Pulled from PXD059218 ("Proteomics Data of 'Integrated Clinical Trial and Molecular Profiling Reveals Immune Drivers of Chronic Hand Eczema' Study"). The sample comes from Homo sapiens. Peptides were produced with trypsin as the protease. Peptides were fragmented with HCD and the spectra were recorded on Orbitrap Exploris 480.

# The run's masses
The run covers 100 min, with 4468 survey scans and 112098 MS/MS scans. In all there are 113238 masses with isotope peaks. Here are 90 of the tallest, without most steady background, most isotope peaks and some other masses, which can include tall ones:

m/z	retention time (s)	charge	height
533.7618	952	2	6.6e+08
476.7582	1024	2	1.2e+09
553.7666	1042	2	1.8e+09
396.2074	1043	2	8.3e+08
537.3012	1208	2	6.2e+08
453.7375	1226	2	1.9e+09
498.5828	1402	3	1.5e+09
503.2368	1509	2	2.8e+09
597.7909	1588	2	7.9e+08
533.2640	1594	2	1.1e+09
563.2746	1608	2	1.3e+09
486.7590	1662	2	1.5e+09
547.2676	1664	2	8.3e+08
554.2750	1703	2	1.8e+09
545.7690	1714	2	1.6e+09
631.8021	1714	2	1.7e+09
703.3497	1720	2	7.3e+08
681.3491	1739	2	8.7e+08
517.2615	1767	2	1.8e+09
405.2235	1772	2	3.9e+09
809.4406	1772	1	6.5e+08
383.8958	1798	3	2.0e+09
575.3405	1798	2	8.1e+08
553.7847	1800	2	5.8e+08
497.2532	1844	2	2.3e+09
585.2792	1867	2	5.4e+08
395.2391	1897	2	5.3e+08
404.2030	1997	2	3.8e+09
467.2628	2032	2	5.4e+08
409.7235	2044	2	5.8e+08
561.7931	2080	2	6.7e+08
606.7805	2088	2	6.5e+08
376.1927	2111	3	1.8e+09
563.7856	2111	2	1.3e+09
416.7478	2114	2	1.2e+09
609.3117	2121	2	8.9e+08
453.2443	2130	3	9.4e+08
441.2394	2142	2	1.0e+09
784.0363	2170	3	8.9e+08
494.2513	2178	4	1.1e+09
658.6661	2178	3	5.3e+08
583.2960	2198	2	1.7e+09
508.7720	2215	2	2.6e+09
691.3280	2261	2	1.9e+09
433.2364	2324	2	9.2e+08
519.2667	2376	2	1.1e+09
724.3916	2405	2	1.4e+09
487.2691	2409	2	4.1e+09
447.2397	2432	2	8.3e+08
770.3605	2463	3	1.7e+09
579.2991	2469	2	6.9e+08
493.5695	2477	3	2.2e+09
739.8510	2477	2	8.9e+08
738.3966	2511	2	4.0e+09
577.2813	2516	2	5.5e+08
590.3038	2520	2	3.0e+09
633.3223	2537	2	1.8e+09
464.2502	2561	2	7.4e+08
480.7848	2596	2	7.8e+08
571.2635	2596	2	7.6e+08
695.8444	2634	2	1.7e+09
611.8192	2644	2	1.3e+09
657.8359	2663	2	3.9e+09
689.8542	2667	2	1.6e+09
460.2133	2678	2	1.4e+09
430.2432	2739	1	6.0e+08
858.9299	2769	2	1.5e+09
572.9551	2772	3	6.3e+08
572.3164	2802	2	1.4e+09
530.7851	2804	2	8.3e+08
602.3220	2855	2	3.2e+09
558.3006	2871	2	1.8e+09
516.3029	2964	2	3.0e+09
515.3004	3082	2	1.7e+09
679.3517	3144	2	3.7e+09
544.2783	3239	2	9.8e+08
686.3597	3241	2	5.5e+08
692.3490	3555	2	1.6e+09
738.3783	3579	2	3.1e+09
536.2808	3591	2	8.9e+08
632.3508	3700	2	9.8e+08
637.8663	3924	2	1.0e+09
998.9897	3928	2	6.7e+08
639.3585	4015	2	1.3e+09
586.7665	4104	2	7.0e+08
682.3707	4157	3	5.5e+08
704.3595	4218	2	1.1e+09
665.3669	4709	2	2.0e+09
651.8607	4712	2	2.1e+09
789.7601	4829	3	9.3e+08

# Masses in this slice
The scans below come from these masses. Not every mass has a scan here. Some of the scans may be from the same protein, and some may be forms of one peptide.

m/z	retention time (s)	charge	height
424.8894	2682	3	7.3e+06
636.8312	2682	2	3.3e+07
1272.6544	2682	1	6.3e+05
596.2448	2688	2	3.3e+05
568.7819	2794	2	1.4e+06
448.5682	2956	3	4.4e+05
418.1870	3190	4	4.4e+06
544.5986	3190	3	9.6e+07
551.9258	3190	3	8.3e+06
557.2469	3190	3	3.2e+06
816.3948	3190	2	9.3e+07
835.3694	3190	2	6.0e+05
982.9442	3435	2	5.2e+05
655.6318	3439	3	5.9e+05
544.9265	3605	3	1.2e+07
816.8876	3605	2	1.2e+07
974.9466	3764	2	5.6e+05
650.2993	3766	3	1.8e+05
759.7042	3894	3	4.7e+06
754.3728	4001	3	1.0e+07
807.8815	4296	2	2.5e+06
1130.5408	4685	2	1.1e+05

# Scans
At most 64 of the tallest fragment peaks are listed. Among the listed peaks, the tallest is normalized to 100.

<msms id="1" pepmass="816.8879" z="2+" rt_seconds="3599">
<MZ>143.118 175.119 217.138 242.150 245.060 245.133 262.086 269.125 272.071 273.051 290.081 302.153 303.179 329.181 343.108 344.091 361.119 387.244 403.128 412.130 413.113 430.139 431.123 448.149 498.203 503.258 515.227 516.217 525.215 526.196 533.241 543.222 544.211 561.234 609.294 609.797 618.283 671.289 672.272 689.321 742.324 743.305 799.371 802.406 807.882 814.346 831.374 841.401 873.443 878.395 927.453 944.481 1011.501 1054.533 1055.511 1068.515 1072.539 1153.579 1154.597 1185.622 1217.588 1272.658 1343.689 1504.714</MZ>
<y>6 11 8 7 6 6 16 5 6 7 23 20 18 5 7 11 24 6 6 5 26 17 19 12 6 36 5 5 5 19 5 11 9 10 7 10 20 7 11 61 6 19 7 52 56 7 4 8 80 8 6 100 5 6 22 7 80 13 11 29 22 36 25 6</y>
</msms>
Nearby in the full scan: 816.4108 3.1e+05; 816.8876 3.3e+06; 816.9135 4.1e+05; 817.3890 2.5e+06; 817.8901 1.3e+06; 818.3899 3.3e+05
Proposed sequence: Q(deam)C(cam)ASLQAAIADAEQR
Certainty: 99%
Source protein: Keratin, type II cytoskeletal 6C (KRT6C, P48668) (or a close relative)
Explained peaks: 175.119 (y1); 303.179 (y2); 503.258 (y4); 618.283 (y5); 689.321 (y6); 802.406 (y7); 873.443 (y8); 944.481 (y9); 1072.539 (y10); 1185.622 (y11); 1272.658 (y12); 1343.689 (y13); 290.081 (b2); 361.119 (b3); 448.149 (b4); 561.234 (b5); 831.374 (b8); 927.453 (y9-17); 1054.533 (y10-18); 1055.511 (y10-17); 272.071 (b2-18); 273.051 (b2-17); 343.108 (b3-18); 344.091 (b3-17); 430.139 (b4-18); 431.123 (b4-17); 543.222 (b5-18); 544.211 (b5-17); 672.272 (b6-17); 742.324 (b7-18); 743.305 (b7-17); 814.346 (b8-17); 262.086 (a2); 533.241 (a5); 807.882 (precursor-18^2); 242.150 (int LQ); 329.181 (int SLQ)

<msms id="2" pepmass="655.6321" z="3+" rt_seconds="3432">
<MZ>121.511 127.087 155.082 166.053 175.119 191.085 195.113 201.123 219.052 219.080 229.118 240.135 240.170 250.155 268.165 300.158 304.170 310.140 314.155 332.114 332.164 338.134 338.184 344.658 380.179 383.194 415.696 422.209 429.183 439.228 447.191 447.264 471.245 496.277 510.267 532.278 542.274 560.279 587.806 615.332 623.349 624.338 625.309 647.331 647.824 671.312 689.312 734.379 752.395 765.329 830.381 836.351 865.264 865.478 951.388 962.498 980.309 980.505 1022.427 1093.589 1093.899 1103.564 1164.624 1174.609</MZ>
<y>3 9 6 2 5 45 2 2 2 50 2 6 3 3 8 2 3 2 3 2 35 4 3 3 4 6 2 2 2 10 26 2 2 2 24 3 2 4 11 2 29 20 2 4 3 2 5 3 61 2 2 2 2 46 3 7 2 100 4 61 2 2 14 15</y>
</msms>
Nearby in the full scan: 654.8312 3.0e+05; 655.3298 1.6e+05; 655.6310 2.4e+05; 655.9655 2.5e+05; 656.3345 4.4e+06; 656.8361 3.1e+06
Proposed sequence: QC(cam)ASLQAAIADAEQRGEM(ox)
Certainty: 60%
Source protein: Keratin, type II cytoskeletal 6C (KRT6C, P48668) (or a close relative), if the peptide is right
Explained peaks: 166.053 (y1); 765.329 (y6); 836.351 (y7); 951.388 (y8); 1022.427 (y9); 830.381 (b8)

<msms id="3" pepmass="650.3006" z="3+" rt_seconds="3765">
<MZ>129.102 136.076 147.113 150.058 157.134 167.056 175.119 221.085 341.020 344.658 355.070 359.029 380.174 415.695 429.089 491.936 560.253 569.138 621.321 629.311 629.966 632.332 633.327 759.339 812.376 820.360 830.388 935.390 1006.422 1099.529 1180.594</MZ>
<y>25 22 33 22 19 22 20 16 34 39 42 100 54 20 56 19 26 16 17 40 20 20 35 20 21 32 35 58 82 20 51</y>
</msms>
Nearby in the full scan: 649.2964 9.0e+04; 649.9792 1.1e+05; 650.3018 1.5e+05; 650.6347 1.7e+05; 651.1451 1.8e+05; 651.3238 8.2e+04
Proposed sequence: QC(cam)ASLQAAIADAEQRGEM
Certainty: 90%
Source protein: Keratin, type II cytoskeletal 6C (KRT6C, P48668) (or a close relative)
Explained peaks: 150.058 (y1); 820.360 (y7); 935.390 (y8); 1006.422 (y9); 560.253 (b5); 759.339 (b7); 830.388 (b8); 812.376 (b8-18)

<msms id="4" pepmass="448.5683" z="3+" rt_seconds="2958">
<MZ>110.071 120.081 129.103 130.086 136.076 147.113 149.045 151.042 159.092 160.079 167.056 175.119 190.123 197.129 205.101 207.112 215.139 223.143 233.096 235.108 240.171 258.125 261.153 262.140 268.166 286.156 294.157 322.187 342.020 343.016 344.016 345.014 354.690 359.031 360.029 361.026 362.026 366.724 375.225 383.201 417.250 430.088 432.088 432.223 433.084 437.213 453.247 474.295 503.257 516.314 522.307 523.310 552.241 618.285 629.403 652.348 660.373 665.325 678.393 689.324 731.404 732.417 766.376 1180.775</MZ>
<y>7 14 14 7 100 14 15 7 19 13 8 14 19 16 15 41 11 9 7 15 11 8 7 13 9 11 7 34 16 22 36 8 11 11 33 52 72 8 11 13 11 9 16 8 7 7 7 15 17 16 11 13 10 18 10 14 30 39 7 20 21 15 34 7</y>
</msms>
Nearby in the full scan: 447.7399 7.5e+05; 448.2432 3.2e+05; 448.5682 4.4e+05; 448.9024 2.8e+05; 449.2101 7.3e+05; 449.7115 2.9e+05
Relative to scan 1, this peptide measures about 289.08 Da lighter. Recurring here: scan 1's y1, y4, y5 and y6.
Proposed sequence: ASLQAAIADAEQR
Certainty: 90%
Source protein: Keratin, type II cytoskeletal 6C (KRT6C, P48668) (or a close relative)
Explained peaks: 175.119 (y1); 432.223 (y3); 503.257 (y4); 618.285 (y5); 689.324 (y6); 453.247 (b5-18)

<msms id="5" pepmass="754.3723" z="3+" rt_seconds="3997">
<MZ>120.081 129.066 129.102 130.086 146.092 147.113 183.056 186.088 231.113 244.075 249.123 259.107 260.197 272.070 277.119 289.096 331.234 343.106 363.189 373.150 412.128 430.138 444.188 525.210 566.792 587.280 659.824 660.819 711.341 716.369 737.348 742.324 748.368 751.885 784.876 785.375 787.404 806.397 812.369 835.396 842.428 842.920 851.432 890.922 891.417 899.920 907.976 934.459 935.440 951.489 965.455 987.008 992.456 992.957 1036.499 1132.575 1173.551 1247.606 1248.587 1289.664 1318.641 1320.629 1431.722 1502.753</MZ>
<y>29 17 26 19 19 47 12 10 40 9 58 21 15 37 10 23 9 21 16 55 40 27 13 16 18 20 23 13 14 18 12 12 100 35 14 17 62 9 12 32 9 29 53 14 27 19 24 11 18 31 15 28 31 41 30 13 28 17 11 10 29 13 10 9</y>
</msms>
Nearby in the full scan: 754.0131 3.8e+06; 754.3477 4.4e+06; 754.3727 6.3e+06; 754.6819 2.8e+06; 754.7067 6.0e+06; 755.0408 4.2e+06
Compared with scan 3, the neutral mass is about 312.22 Da heavier. Moved by the same mass: that scan's y7 to 1132.575 (y10 here), y8 to 1247.606 (y11 here), y9 to 1318.641 (y12 here).
Proposed sequence: QC(cam)ASLQAAIADAEQRGEMALK
Certainty: 99%
Source protein: Keratin, type II cytoskeletal 6C (KRT6C, P48668) (or a close relative)
Explained peaks: 147.113 (y1); 260.197 (y2); 331.234 (y3); 1132.575 (y10); 566.792 (y10^2); 1247.606 (y11); 1318.641 (y12); 659.824 (y12^2); 1431.722 (y13); 716.369 (y13^2); 1502.753 (y14); 751.885 (y14^2); 787.404 (y15^2); 851.432 (y16^2); 907.976 (y17^2); 951.489 (y18^2); 987.008 (y19^2); 289.096 (b2); 129.102 (y1-18); 130.086 (y1-17); 842.428 (y16-18^2); 842.920 (y16-17^2); 272.070 (b2-17); 343.106 (b3-17); 430.138 (b4-17); 742.324 (b7-17); 812.369 (b8-18); 891.417 (b17-18^2); 992.456 (b19-18^2); 748.368 (precursor-18^3); 992.957 (b19-18^2 13C)
Likely interfering peptide: EFNAETFTFHADIC(cam)TLSEK, 3+, precursor 754.01. Ions: 277.119 (b2); 363.189 (y3); 737.348 (y6); 965.455 (y8); 1036.499 (y9); 1173.551 (y10); 1320.629 (y11)

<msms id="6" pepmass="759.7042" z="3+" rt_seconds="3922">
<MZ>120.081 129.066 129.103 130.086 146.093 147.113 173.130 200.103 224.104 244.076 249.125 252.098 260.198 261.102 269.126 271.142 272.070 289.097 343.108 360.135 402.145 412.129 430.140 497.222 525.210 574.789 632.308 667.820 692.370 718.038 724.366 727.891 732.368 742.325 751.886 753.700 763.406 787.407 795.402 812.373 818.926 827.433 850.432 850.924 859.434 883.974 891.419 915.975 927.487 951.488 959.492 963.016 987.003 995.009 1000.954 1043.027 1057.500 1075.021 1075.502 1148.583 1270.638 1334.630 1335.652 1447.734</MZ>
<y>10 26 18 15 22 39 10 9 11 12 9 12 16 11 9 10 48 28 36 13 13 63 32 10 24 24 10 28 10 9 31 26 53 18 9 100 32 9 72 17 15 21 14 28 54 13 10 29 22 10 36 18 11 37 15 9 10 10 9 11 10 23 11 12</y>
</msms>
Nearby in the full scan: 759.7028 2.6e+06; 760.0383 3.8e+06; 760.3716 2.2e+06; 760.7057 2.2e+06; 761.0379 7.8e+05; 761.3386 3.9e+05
Compared with scan 5, the neutral mass is about 16.00 Da heavier. The peaks in common include that scan's b2, y1 and y2. Shifted by that mass, divided by the ion's charge: scan 5's y10 to 1148.583, y10^2 to 574.789, y12 to 1334.630, y12^2 to 667.820, y13 to 1447.734.
Proposed sequence: QC(cam)ASLQAAIADAEQRGEM(ox)ALK
Certainty: 99%
Source protein: Keratin, type II cytoskeletal 6C (KRT6C, P48668) (or a close relative)
Explained peaks: 147.113 (y1); 260.198 (y2); 1148.583 (y10); 574.789 (y10^2); 632.308 (y11^2); 1334.630 (y12); 667.820 (y12^2); 1447.734 (y13); 724.366 (y13^2); 795.402 (y15^2); 859.434 (y16^2); 915.975 (y17^2); 959.492 (y18^2); 995.009 (y19^2); 1075.021 (y20^2); 289.097 (b2); 360.135 (b3); 129.103 (y1-18); 130.086 (y1-17); 1270.638 (y12-64); 692.370 (y13-64^2); 763.406 (y15-64^2); 827.433 (y16-64^2); 850.432 (y16-18^2); 850.924 (y16-17^2); 883.974 (y17-64^2); 927.487 (y18-64^2); 963.016 (y19-64^2); 1043.027 (y20-64^2); 272.070 (b2-17); 343.108 (b3-17); 430.140 (b4-17); 742.325 (b7-17); 812.373 (b8-18); 891.419 (b17-18^2); 1000.954 (b19-17^2); 1057.500 (b20-17^2); 261.102 (a2); 753.700 (precursor-18^3); 200.103 (int QA); 271.142 (int QAA)

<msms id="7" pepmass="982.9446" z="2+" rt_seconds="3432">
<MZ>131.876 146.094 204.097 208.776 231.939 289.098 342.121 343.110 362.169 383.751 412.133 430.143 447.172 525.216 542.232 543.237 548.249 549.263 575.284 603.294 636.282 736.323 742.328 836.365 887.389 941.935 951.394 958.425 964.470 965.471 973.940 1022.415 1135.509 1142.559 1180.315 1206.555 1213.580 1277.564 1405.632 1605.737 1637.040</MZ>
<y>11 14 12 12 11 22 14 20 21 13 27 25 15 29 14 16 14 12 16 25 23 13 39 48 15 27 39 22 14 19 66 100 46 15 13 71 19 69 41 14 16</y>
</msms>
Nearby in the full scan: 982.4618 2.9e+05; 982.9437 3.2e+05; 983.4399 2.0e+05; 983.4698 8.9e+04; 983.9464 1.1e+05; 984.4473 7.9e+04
Against scan 3, the neutral mass is about 15.99 Da heavier. Shifted by that mass: that scan's y7 to 836.365, y8 to 951.394, y9 to 1022.415.
Proposed sequence: QC(cam)ASLQAAIADAEQRGEM(ox)
Certainty: 99%
Source protein: Keratin, type II cytoskeletal 6C (KRT6C, P48668) (or a close relative)
Explained peaks: 636.282 (y5); 836.365 (y7); 951.394 (y8); 1022.415 (y9); 1135.509 (y10); 1206.555 (y11); 1277.564 (y12); 1405.632 (y13); 1605.737 (y15); 289.098 (b2); 447.172 (b4); 887.389 (y8-64); 958.425 (y9-64); 1213.580 (y12-64); 342.121 (b3-18); 343.110 (b3-17); 430.143 (b4-17); 542.232 (b5-18); 742.328 (b7-17); 973.940 (precursor-18^2)

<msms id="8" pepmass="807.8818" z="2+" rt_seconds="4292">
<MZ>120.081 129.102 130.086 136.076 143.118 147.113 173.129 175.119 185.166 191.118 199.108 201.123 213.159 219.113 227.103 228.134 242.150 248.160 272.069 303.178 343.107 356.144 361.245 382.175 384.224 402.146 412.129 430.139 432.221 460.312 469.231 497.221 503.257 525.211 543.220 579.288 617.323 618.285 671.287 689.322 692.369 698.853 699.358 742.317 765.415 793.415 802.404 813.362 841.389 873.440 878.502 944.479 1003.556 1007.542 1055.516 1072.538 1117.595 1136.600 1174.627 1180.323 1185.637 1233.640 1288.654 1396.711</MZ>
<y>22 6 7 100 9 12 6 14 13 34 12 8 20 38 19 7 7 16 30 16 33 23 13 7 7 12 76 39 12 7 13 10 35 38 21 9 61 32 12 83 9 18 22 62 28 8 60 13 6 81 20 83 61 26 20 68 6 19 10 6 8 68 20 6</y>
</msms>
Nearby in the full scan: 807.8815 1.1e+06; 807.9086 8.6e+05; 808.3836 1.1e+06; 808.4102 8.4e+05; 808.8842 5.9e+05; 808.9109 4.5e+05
Compared with scan 1, the neutral mass is about 18.01 Da lighter. Recurring here: scan 1's y2, y4, y5, y6, y7, y8, y9 and y10. Moved by the same mass: that scan's b2 to 272.069, b3 to 343.107, b4 to 430.139, b5 to 543.220, b8 to 813.362.
Proposed sequence: (pyro)-QC(cam)ASLQAAIADAEQR
Certainty: 99%
Source protein: Keratin, type II cytoskeletal 6C (KRT6C, P48668) (or a close relative)
Explained peaks: 175.119 (y1); 303.178 (y2); 432.221 (y3); 503.257 (y4); 618.285 (y5); 689.322 (y6); 802.404 (y7); 873.440 (y8); 944.479 (y9); 1072.538 (y10); 272.069 (b2); 343.107 (b3); 430.139 (b4); 543.220 (b5); 671.287 (b6); 742.317 (b7); 813.362 (b8); 1055.516 (y10-17); 412.129 (b4-18); 525.211 (b5-18); 402.146 (a4); 173.129 (int SL-28); 201.123 (int SL); 242.150 (int LQ); 384.224 (int LQAA)
Likely interfering peptide: AFYPEEISSMVLTK, 2+, precursor 807.91. Ions: 147.113 (y1); 219.113 (b2); 248.160 (y2); 361.245 (y3); 382.175 (b3); 460.312 (y4); 765.415 (y7); 878.502 (y8); 1007.542 (y9); 1233.640 (y11); 1396.711 (y12)

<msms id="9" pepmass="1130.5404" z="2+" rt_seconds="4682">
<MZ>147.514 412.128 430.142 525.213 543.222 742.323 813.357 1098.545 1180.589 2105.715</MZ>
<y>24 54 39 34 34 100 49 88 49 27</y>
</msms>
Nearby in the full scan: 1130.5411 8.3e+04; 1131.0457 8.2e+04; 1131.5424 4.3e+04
Against scan 8, the neutral mass is about 645.32 Da heavier. Recurring here: scan 8's b4, b5, b7 and b8.
Proposed sequence: (pyro)-QC(cam)ASLQAAIADAEQRGEM(ox)ALK
Certainty: 60%
Source protein: Keratin, type II cytoskeletal 6C (KRT6C, P48668) (or a close relative), if the peptide is right
Explained peaks: 430.142 (b4); 543.222 (b5); 742.323 (b7); 813.357 (b8); 412.128 (b4-18); 525.213 (b5-18); 1098.545 (precursor-64^2)

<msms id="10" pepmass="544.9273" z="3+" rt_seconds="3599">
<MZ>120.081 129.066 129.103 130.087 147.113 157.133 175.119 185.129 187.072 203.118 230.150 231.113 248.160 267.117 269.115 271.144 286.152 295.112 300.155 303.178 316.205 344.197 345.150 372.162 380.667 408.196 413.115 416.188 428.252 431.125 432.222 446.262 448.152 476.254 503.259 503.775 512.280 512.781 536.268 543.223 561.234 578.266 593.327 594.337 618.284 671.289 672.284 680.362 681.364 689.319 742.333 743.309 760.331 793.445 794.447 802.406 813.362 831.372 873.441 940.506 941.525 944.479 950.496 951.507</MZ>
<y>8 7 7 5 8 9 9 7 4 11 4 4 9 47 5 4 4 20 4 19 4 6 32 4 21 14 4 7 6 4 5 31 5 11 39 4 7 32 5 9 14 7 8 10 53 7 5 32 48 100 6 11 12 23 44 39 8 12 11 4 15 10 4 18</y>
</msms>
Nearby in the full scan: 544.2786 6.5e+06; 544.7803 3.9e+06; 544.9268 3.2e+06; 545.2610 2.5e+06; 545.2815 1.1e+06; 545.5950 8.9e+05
The same neutral mass as scan 1, at another charge and at about the same time. Recurring here: scan 1's y1, y2, y4, y5, y6, y7, y8 and y9.
Proposed sequence: Q(deam)C(cam)ASLQAAIADAEQR
Certainty: 55%
Source protein: Keratin, type II cytoskeletal 6C (KRT6C, P48668) (or a close relative), if the peptide is right
Explained peaks: 175.119 (y1); 303.178 (y2); 432.222 (y3); 503.259 (y4); 618.284 (y5); 689.319 (y6); 802.406 (y7); 873.441 (y8); 944.479 (y9); 448.152 (b4); 561.234 (b5); 760.331 (b7); 831.372 (b8); 286.152 (y2-17); 431.125 (b4-17); 543.223 (b5-18); 671.289 (b6-18); 743.309 (b7-17); 813.362 (b8-18); 157.133 (int AI-28); 185.129 (int AI); 187.072 (int AD); 300.155 (int IAD)

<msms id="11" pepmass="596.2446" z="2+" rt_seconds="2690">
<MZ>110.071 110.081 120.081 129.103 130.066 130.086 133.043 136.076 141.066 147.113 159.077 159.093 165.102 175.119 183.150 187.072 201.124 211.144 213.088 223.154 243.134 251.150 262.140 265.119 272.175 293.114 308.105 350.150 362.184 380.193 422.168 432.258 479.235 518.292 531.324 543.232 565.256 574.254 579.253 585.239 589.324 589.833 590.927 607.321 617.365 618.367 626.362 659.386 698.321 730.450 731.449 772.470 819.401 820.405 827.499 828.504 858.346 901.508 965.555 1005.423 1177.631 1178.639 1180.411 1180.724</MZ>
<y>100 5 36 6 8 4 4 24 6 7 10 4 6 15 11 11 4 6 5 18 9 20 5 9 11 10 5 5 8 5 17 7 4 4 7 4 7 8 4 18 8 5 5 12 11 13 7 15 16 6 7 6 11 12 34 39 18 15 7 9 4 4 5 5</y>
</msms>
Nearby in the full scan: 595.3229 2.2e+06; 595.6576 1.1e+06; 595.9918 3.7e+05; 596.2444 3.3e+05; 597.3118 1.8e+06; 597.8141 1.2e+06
Proposed sequence: GEFC(cam)LYC(cam)DK
Certainty: 99%
Source protein: Interleukin-37 (IL37, Q9NZH6)
Explained peaks: 147.113 (y1); 262.140 (y2); 422.168 (y3); 585.239 (y4); 698.321 (y5); 858.346 (y6); 1005.423 (y7); 187.072 (b2); 129.103 (y1-18); 130.086 (y1-17); 159.077 (a2); 120.081 (immonium F); 133.043 (immonium C(cam)); 136.076 (immonium Y)
Likely interfering peptide: HLEINPDHPIVETLR, 3+, precursor 594.99. Ions: 175.119 (y1); 251.150 (b2); 380.193 (b3); 518.292 (y4); 607.321 (b5); 617.365 (y5); 730.450 (y6); 819.401 (b7); 827.499 (y7)

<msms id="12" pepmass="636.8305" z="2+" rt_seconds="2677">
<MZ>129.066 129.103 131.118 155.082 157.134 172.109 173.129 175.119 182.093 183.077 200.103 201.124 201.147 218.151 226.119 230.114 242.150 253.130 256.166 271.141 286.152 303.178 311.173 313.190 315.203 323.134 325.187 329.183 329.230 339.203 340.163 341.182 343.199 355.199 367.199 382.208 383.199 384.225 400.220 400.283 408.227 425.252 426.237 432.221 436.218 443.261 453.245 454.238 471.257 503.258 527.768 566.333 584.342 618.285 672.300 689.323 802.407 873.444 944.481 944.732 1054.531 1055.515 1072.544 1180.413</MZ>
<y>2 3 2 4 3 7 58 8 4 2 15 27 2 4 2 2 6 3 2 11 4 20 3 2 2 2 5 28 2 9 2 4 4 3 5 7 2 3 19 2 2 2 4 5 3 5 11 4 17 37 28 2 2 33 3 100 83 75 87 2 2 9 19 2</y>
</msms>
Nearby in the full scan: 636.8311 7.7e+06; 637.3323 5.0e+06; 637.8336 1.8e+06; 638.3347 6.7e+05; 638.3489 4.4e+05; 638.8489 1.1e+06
Compared with scan 4, the neutral mass is about 71.04 Da lighter. The peaks in common include scan 4's y1, y3, y4, y5 and y6.
Proposed sequence: SLQAAIADAEQR
Certainty: 99%
Source protein: Keratin, type II cytoskeletal 6C (KRT6C, P48668) (or a close relative)
Explained peaks: 175.119 (y1); 303.178 (y2); 432.221 (y3); 503.258 (y4); 618.285 (y5); 689.323 (y6); 802.407 (y7); 873.444 (y8); 944.481 (y9); 1072.544 (y10); 201.124 (b2); 329.183 (b3); 400.220 (b4); 471.257 (b5); 584.342 (b6); 286.152 (y2-17); 672.300 (y6-17); 1054.531 (y10-18); 1055.515 (y10-17); 527.768 (y10-18^2); 311.173 (b3-18); 382.208 (b4-18); 453.245 (b5-18); 566.333 (b6-18); 173.129 (a2); 443.261 (a5); 172.109 (int QA-28); 200.103 (int QA); 242.150 (int LQ); 256.166 (int AAI); 271.141 (int QAA); 313.190 (int LQA); 384.225 (int LQAA)

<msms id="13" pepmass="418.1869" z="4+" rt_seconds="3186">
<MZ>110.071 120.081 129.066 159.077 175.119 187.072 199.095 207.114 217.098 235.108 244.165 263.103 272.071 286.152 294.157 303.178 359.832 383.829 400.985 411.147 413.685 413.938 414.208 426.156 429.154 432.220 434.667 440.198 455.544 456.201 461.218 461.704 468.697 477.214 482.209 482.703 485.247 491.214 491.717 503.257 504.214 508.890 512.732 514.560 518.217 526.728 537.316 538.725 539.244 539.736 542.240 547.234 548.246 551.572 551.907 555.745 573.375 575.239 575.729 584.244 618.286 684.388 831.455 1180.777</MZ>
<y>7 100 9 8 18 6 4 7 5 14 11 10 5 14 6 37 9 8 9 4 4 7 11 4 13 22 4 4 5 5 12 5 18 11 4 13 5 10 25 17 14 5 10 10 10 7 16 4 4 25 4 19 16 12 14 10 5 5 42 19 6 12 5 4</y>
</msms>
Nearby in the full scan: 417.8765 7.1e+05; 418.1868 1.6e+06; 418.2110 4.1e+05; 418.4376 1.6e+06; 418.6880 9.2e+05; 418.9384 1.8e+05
Compared with scan 1, the neutral mass is about 36.96 Da heavier. Recurring here: that scan's y1, y2 and y4.
Proposed sequence: QC(cam)ASLQAAIADAEQR with a calcium ion in place of two protons (+37.947 Da); the site is not settled
Certainty: 90%
Source protein: Keratin, type II cytoskeletal 6C (KRT6C, P48668) (or a close relative)
Explained peaks: 175.119 (y1); 303.178 (y2); 432.220 (y3); 503.257 (y4); 456.201 (y8^2); 491.717 (y9^2); 555.745 (y10^2); 286.152 (y2-17); 414.208 (y3-18); 485.247 (y4-18); 547.234 (y10-17^2); 272.071 (b2-17); 429.154 (b4-18); 542.240 (b5-18); 413.685 (precursor-18^4); 413.938 (precursor-18^4 13C)

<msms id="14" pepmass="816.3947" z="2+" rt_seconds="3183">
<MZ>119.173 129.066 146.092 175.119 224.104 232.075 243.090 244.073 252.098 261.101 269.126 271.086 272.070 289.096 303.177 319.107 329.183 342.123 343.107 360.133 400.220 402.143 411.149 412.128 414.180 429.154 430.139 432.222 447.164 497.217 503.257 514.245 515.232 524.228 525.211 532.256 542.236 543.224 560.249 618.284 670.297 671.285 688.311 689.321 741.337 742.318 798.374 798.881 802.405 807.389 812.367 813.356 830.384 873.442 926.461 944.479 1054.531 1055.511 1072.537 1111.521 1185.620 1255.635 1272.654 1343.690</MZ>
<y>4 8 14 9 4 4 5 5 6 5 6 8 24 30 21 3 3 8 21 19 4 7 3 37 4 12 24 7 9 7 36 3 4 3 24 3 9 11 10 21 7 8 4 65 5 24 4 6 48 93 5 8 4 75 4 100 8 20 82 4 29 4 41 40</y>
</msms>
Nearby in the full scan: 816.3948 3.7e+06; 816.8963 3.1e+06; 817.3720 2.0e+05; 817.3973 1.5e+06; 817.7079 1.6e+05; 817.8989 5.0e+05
Compared with scan 1, the neutral mass is about 0.99 Da lighter. The peaks in common include scan 1's y6, y7, y8, y9, y10, y11, y12 and y13. Moved by the same mass: that scan's b2 to 289.096, b3 to 360.133, b4 to 447.164, b5 to 560.249, b8 to 830.384.
Proposed sequence: QC(cam)ASLQAAIADAEQR
Certainty: 99%
Source protein: Keratin, type II cytoskeletal 6C (KRT6C, P48668) (or a close relative)
Explained peaks: 175.119 (y1); 303.177 (y2); 432.222 (y3); 503.257 (y4); 618.284 (y5); 689.321 (y6); 802.405 (y7); 873.442 (y8); 944.479 (y9); 1072.537 (y10); 1185.620 (y11); 1272.654 (y12); 1343.690 (y13); 289.096 (b2); 360.133 (b3); 447.164 (b4); 560.249 (b5); 688.311 (b6); 830.384 (b8); 926.461 (y9-18); 1054.531 (y10-18); 1055.511 (y10-17); 1255.635 (y12-17); 271.086 (b2-18); 272.070 (b2-17); 342.123 (b3-18); 343.107 (b3-17); 429.154 (b4-18); 430.139 (b4-17); 542.236 (b5-18); 543.224 (b5-17); 670.297 (b6-18); 671.285 (b6-17); 741.337 (b7-18); 742.318 (b7-17); 812.367 (b8-18); 813.356 (b8-17); 1111.521 (b11-18); 261.101 (a2); 532.256 (a5); 807.389 (precursor-18^2); 232.075 (int C(cam)A); 319.107 (int C(cam)AS); 329.183 (int SLQ); 400.220 (int ASLQ)

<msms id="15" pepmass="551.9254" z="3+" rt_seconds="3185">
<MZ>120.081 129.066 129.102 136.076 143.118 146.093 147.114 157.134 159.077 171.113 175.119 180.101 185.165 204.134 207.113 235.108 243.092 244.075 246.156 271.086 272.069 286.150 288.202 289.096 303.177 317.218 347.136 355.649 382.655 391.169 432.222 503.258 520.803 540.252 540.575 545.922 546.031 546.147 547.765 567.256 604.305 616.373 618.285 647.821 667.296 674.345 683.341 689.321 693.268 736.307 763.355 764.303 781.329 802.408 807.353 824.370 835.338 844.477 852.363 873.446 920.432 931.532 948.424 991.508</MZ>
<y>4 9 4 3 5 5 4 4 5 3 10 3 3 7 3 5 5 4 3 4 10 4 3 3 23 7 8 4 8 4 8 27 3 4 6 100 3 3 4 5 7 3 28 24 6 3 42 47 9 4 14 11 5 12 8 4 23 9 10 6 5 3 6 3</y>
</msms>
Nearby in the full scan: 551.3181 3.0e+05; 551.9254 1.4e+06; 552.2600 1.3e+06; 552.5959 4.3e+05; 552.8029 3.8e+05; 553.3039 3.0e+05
Proposed sequence: no peptide assigned

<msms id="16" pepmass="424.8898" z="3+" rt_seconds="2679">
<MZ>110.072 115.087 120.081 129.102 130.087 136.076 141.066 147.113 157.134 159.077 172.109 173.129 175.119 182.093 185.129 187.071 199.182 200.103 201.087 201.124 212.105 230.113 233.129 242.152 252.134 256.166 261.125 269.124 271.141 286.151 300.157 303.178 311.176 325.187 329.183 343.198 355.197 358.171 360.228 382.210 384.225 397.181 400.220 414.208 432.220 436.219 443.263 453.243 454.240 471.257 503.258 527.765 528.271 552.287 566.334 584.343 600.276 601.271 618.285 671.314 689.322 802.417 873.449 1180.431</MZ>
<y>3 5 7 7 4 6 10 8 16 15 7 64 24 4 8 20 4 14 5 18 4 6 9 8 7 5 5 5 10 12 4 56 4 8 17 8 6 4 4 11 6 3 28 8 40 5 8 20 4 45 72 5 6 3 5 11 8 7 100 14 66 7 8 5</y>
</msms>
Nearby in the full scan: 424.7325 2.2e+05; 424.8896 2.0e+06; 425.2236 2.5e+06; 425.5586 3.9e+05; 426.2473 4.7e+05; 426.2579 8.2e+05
The same neutral mass as scan 12, at another charge and at about the same time. The peaks in common include scan 12's y1, y2, y3, y4, y5, y6, y7 and y8.
Proposed sequence: SLQAAIADAEQR
Certainty: 99%
Source protein: Keratin, type II cytoskeletal 6C (KRT6C, P48668) (or a close relative)
Explained peaks: 175.119 (y1); 303.178 (y2); 432.220 (y3); 503.258 (y4); 252.134 (y4^2); 618.285 (y5); 689.322 (y6); 802.417 (y7); 873.449 (y8); 201.124 (b2); 329.183 (b3); 400.220 (b4); 471.257 (b5); 584.343 (b6); 286.151 (y2-17); 414.208 (y3-18); 600.276 (y5-18); 671.314 (y6-18); 527.765 (y10-18^2); 311.176 (b3-18); 382.210 (b4-18); 453.243 (b5-18); 566.334 (b6-18); 173.129 (a2); 443.263 (a5); 157.134 (int AI-28); 159.077 (int AD-28); 172.109 (int QA-28); 185.129 (int AI); 187.071 (int AD); 200.103 (int QA); 201.087 (int AE); 242.152 (int LQ); 256.166 (int AAI); 271.141 (int QAA); 300.157 (int IAD); 384.225 (int LQAA); 528.271 (y10-18^2 13C)

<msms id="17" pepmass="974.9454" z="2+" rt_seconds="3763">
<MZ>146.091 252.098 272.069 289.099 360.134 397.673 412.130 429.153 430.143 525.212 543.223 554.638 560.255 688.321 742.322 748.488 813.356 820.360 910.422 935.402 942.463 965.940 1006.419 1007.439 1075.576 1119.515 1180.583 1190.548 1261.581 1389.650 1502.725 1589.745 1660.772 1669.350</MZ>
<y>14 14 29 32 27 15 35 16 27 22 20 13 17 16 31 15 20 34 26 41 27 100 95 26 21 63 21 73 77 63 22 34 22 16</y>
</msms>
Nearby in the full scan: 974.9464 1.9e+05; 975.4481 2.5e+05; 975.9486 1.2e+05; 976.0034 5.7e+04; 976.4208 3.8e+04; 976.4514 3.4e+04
The same neutral mass as scan 3, in a different charge state and at about the same time. Recurring here: that scan's b5, y7, y8 and y9.
Proposed sequence: QC(cam)ASLQAAIADAEQRGEM
Certainty: 99%
Source protein: Keratin, type II cytoskeletal 6C (KRT6C, P48668) (or a close relative)
Explained peaks: 820.360 (y7); 935.402 (y8); 1006.419 (y9); 1119.515 (y10); 1190.548 (y11); 1261.581 (y12); 1389.650 (y13); 1502.725 (y14); 1589.745 (y15); 1660.772 (y16); 289.099 (b2); 360.134 (b3); 560.255 (b5); 688.321 (b6); 272.069 (b2-17); 429.153 (b4-18); 430.143 (b4-17); 543.223 (b5-17); 742.322 (b7-17); 813.356 (b8-17); 965.940 (precursor-18^2)

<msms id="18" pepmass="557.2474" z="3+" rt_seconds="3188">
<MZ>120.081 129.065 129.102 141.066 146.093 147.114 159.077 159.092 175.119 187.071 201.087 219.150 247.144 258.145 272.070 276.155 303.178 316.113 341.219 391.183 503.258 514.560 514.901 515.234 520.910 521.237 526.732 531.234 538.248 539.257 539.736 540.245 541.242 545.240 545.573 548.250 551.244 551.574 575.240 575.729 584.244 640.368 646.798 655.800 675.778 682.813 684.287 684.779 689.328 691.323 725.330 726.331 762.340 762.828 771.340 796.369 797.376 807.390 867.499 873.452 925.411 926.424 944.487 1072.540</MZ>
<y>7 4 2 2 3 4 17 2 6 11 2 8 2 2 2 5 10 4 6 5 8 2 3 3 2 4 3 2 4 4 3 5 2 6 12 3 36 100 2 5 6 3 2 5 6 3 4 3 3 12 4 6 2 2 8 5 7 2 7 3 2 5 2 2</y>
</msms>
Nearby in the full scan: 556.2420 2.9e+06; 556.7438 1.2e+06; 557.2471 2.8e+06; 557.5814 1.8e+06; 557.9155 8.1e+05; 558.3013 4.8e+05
Proposed sequence: unknown

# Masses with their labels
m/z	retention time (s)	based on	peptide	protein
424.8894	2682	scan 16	SLQAAIADAEQR	KRT6C (or a close relative)
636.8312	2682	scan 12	SLQAAIADAEQR	KRT6C (or a close relative)
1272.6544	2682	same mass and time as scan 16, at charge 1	SLQAAIADAEQR	KRT6C (or a close relative)
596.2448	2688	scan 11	GEFC(cam)LYC(cam)DK	IL37
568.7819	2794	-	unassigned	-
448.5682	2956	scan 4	ASLQAAIADAEQR	KRT6C (or a close relative)
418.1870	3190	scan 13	QC(cam)ASLQAAIADAEQR with a calcium ion in place of two protons (+37.947 Da); the site is not settled	KRT6C (or a close relative)
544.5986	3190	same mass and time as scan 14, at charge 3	QC(cam)ASLQAAIADAEQR	KRT6C (or a close relative)
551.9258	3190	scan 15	unassigned	-
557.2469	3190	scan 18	unassigned	-
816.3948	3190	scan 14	QC(cam)ASLQAAIADAEQR	KRT6C (or a close relative)
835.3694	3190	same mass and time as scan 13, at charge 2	QC(cam)ASLQAAIADAEQR plus a calcium ion in place of two protons (+37.947 Da), site not determined	KRT6C (or a close relative)
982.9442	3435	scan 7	QC(cam)ASLQAAIADAEQRGEM(ox)	KRT6C (or a close relative)
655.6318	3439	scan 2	QC(cam)ASLQAAIADAEQRGEM(ox) (uncertain)	KRT6C (or a close relative), if the peptide is right
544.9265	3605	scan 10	Q(deam)C(cam)ASLQAAIADAEQR (uncertain)	KRT6C (or a close relative), if the peptide is right
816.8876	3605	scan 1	Q(deam)C(cam)ASLQAAIADAEQR	KRT6C (or a close relative)
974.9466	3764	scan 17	QC(cam)ASLQAAIADAEQRGEM	KRT6C (or a close relative)
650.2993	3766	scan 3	QC(cam)ASLQAAIADAEQRGEM	KRT6C (or a close relative)
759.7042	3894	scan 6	QC(cam)ASLQAAIADAEQRGEM(ox)ALK	KRT6C (or a close relative)
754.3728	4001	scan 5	QC(cam)ASLQAAIADAEQRGEMALK	KRT6C (or a close relative)
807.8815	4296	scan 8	(pyro)-QC(cam)ASLQAAIADAEQR	KRT6C (or a close relative)
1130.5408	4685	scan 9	(pyro)-QC(cam)ASLQAAIADAEQRGEM(ox)ALK (uncertain)	KRT6C (or a close relative), if the peptide is right

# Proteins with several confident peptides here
- Scans 1, 3, 4, 5, 6, 7, 8, 12, 13, 14, 16 and 17: 5 peptides of Keratin, type II cytoskeletal 6C (KRT6C, P48668). These scans cover residues 401-421 of its 564 residues. Scans 2, 9 and 10 may belong here too.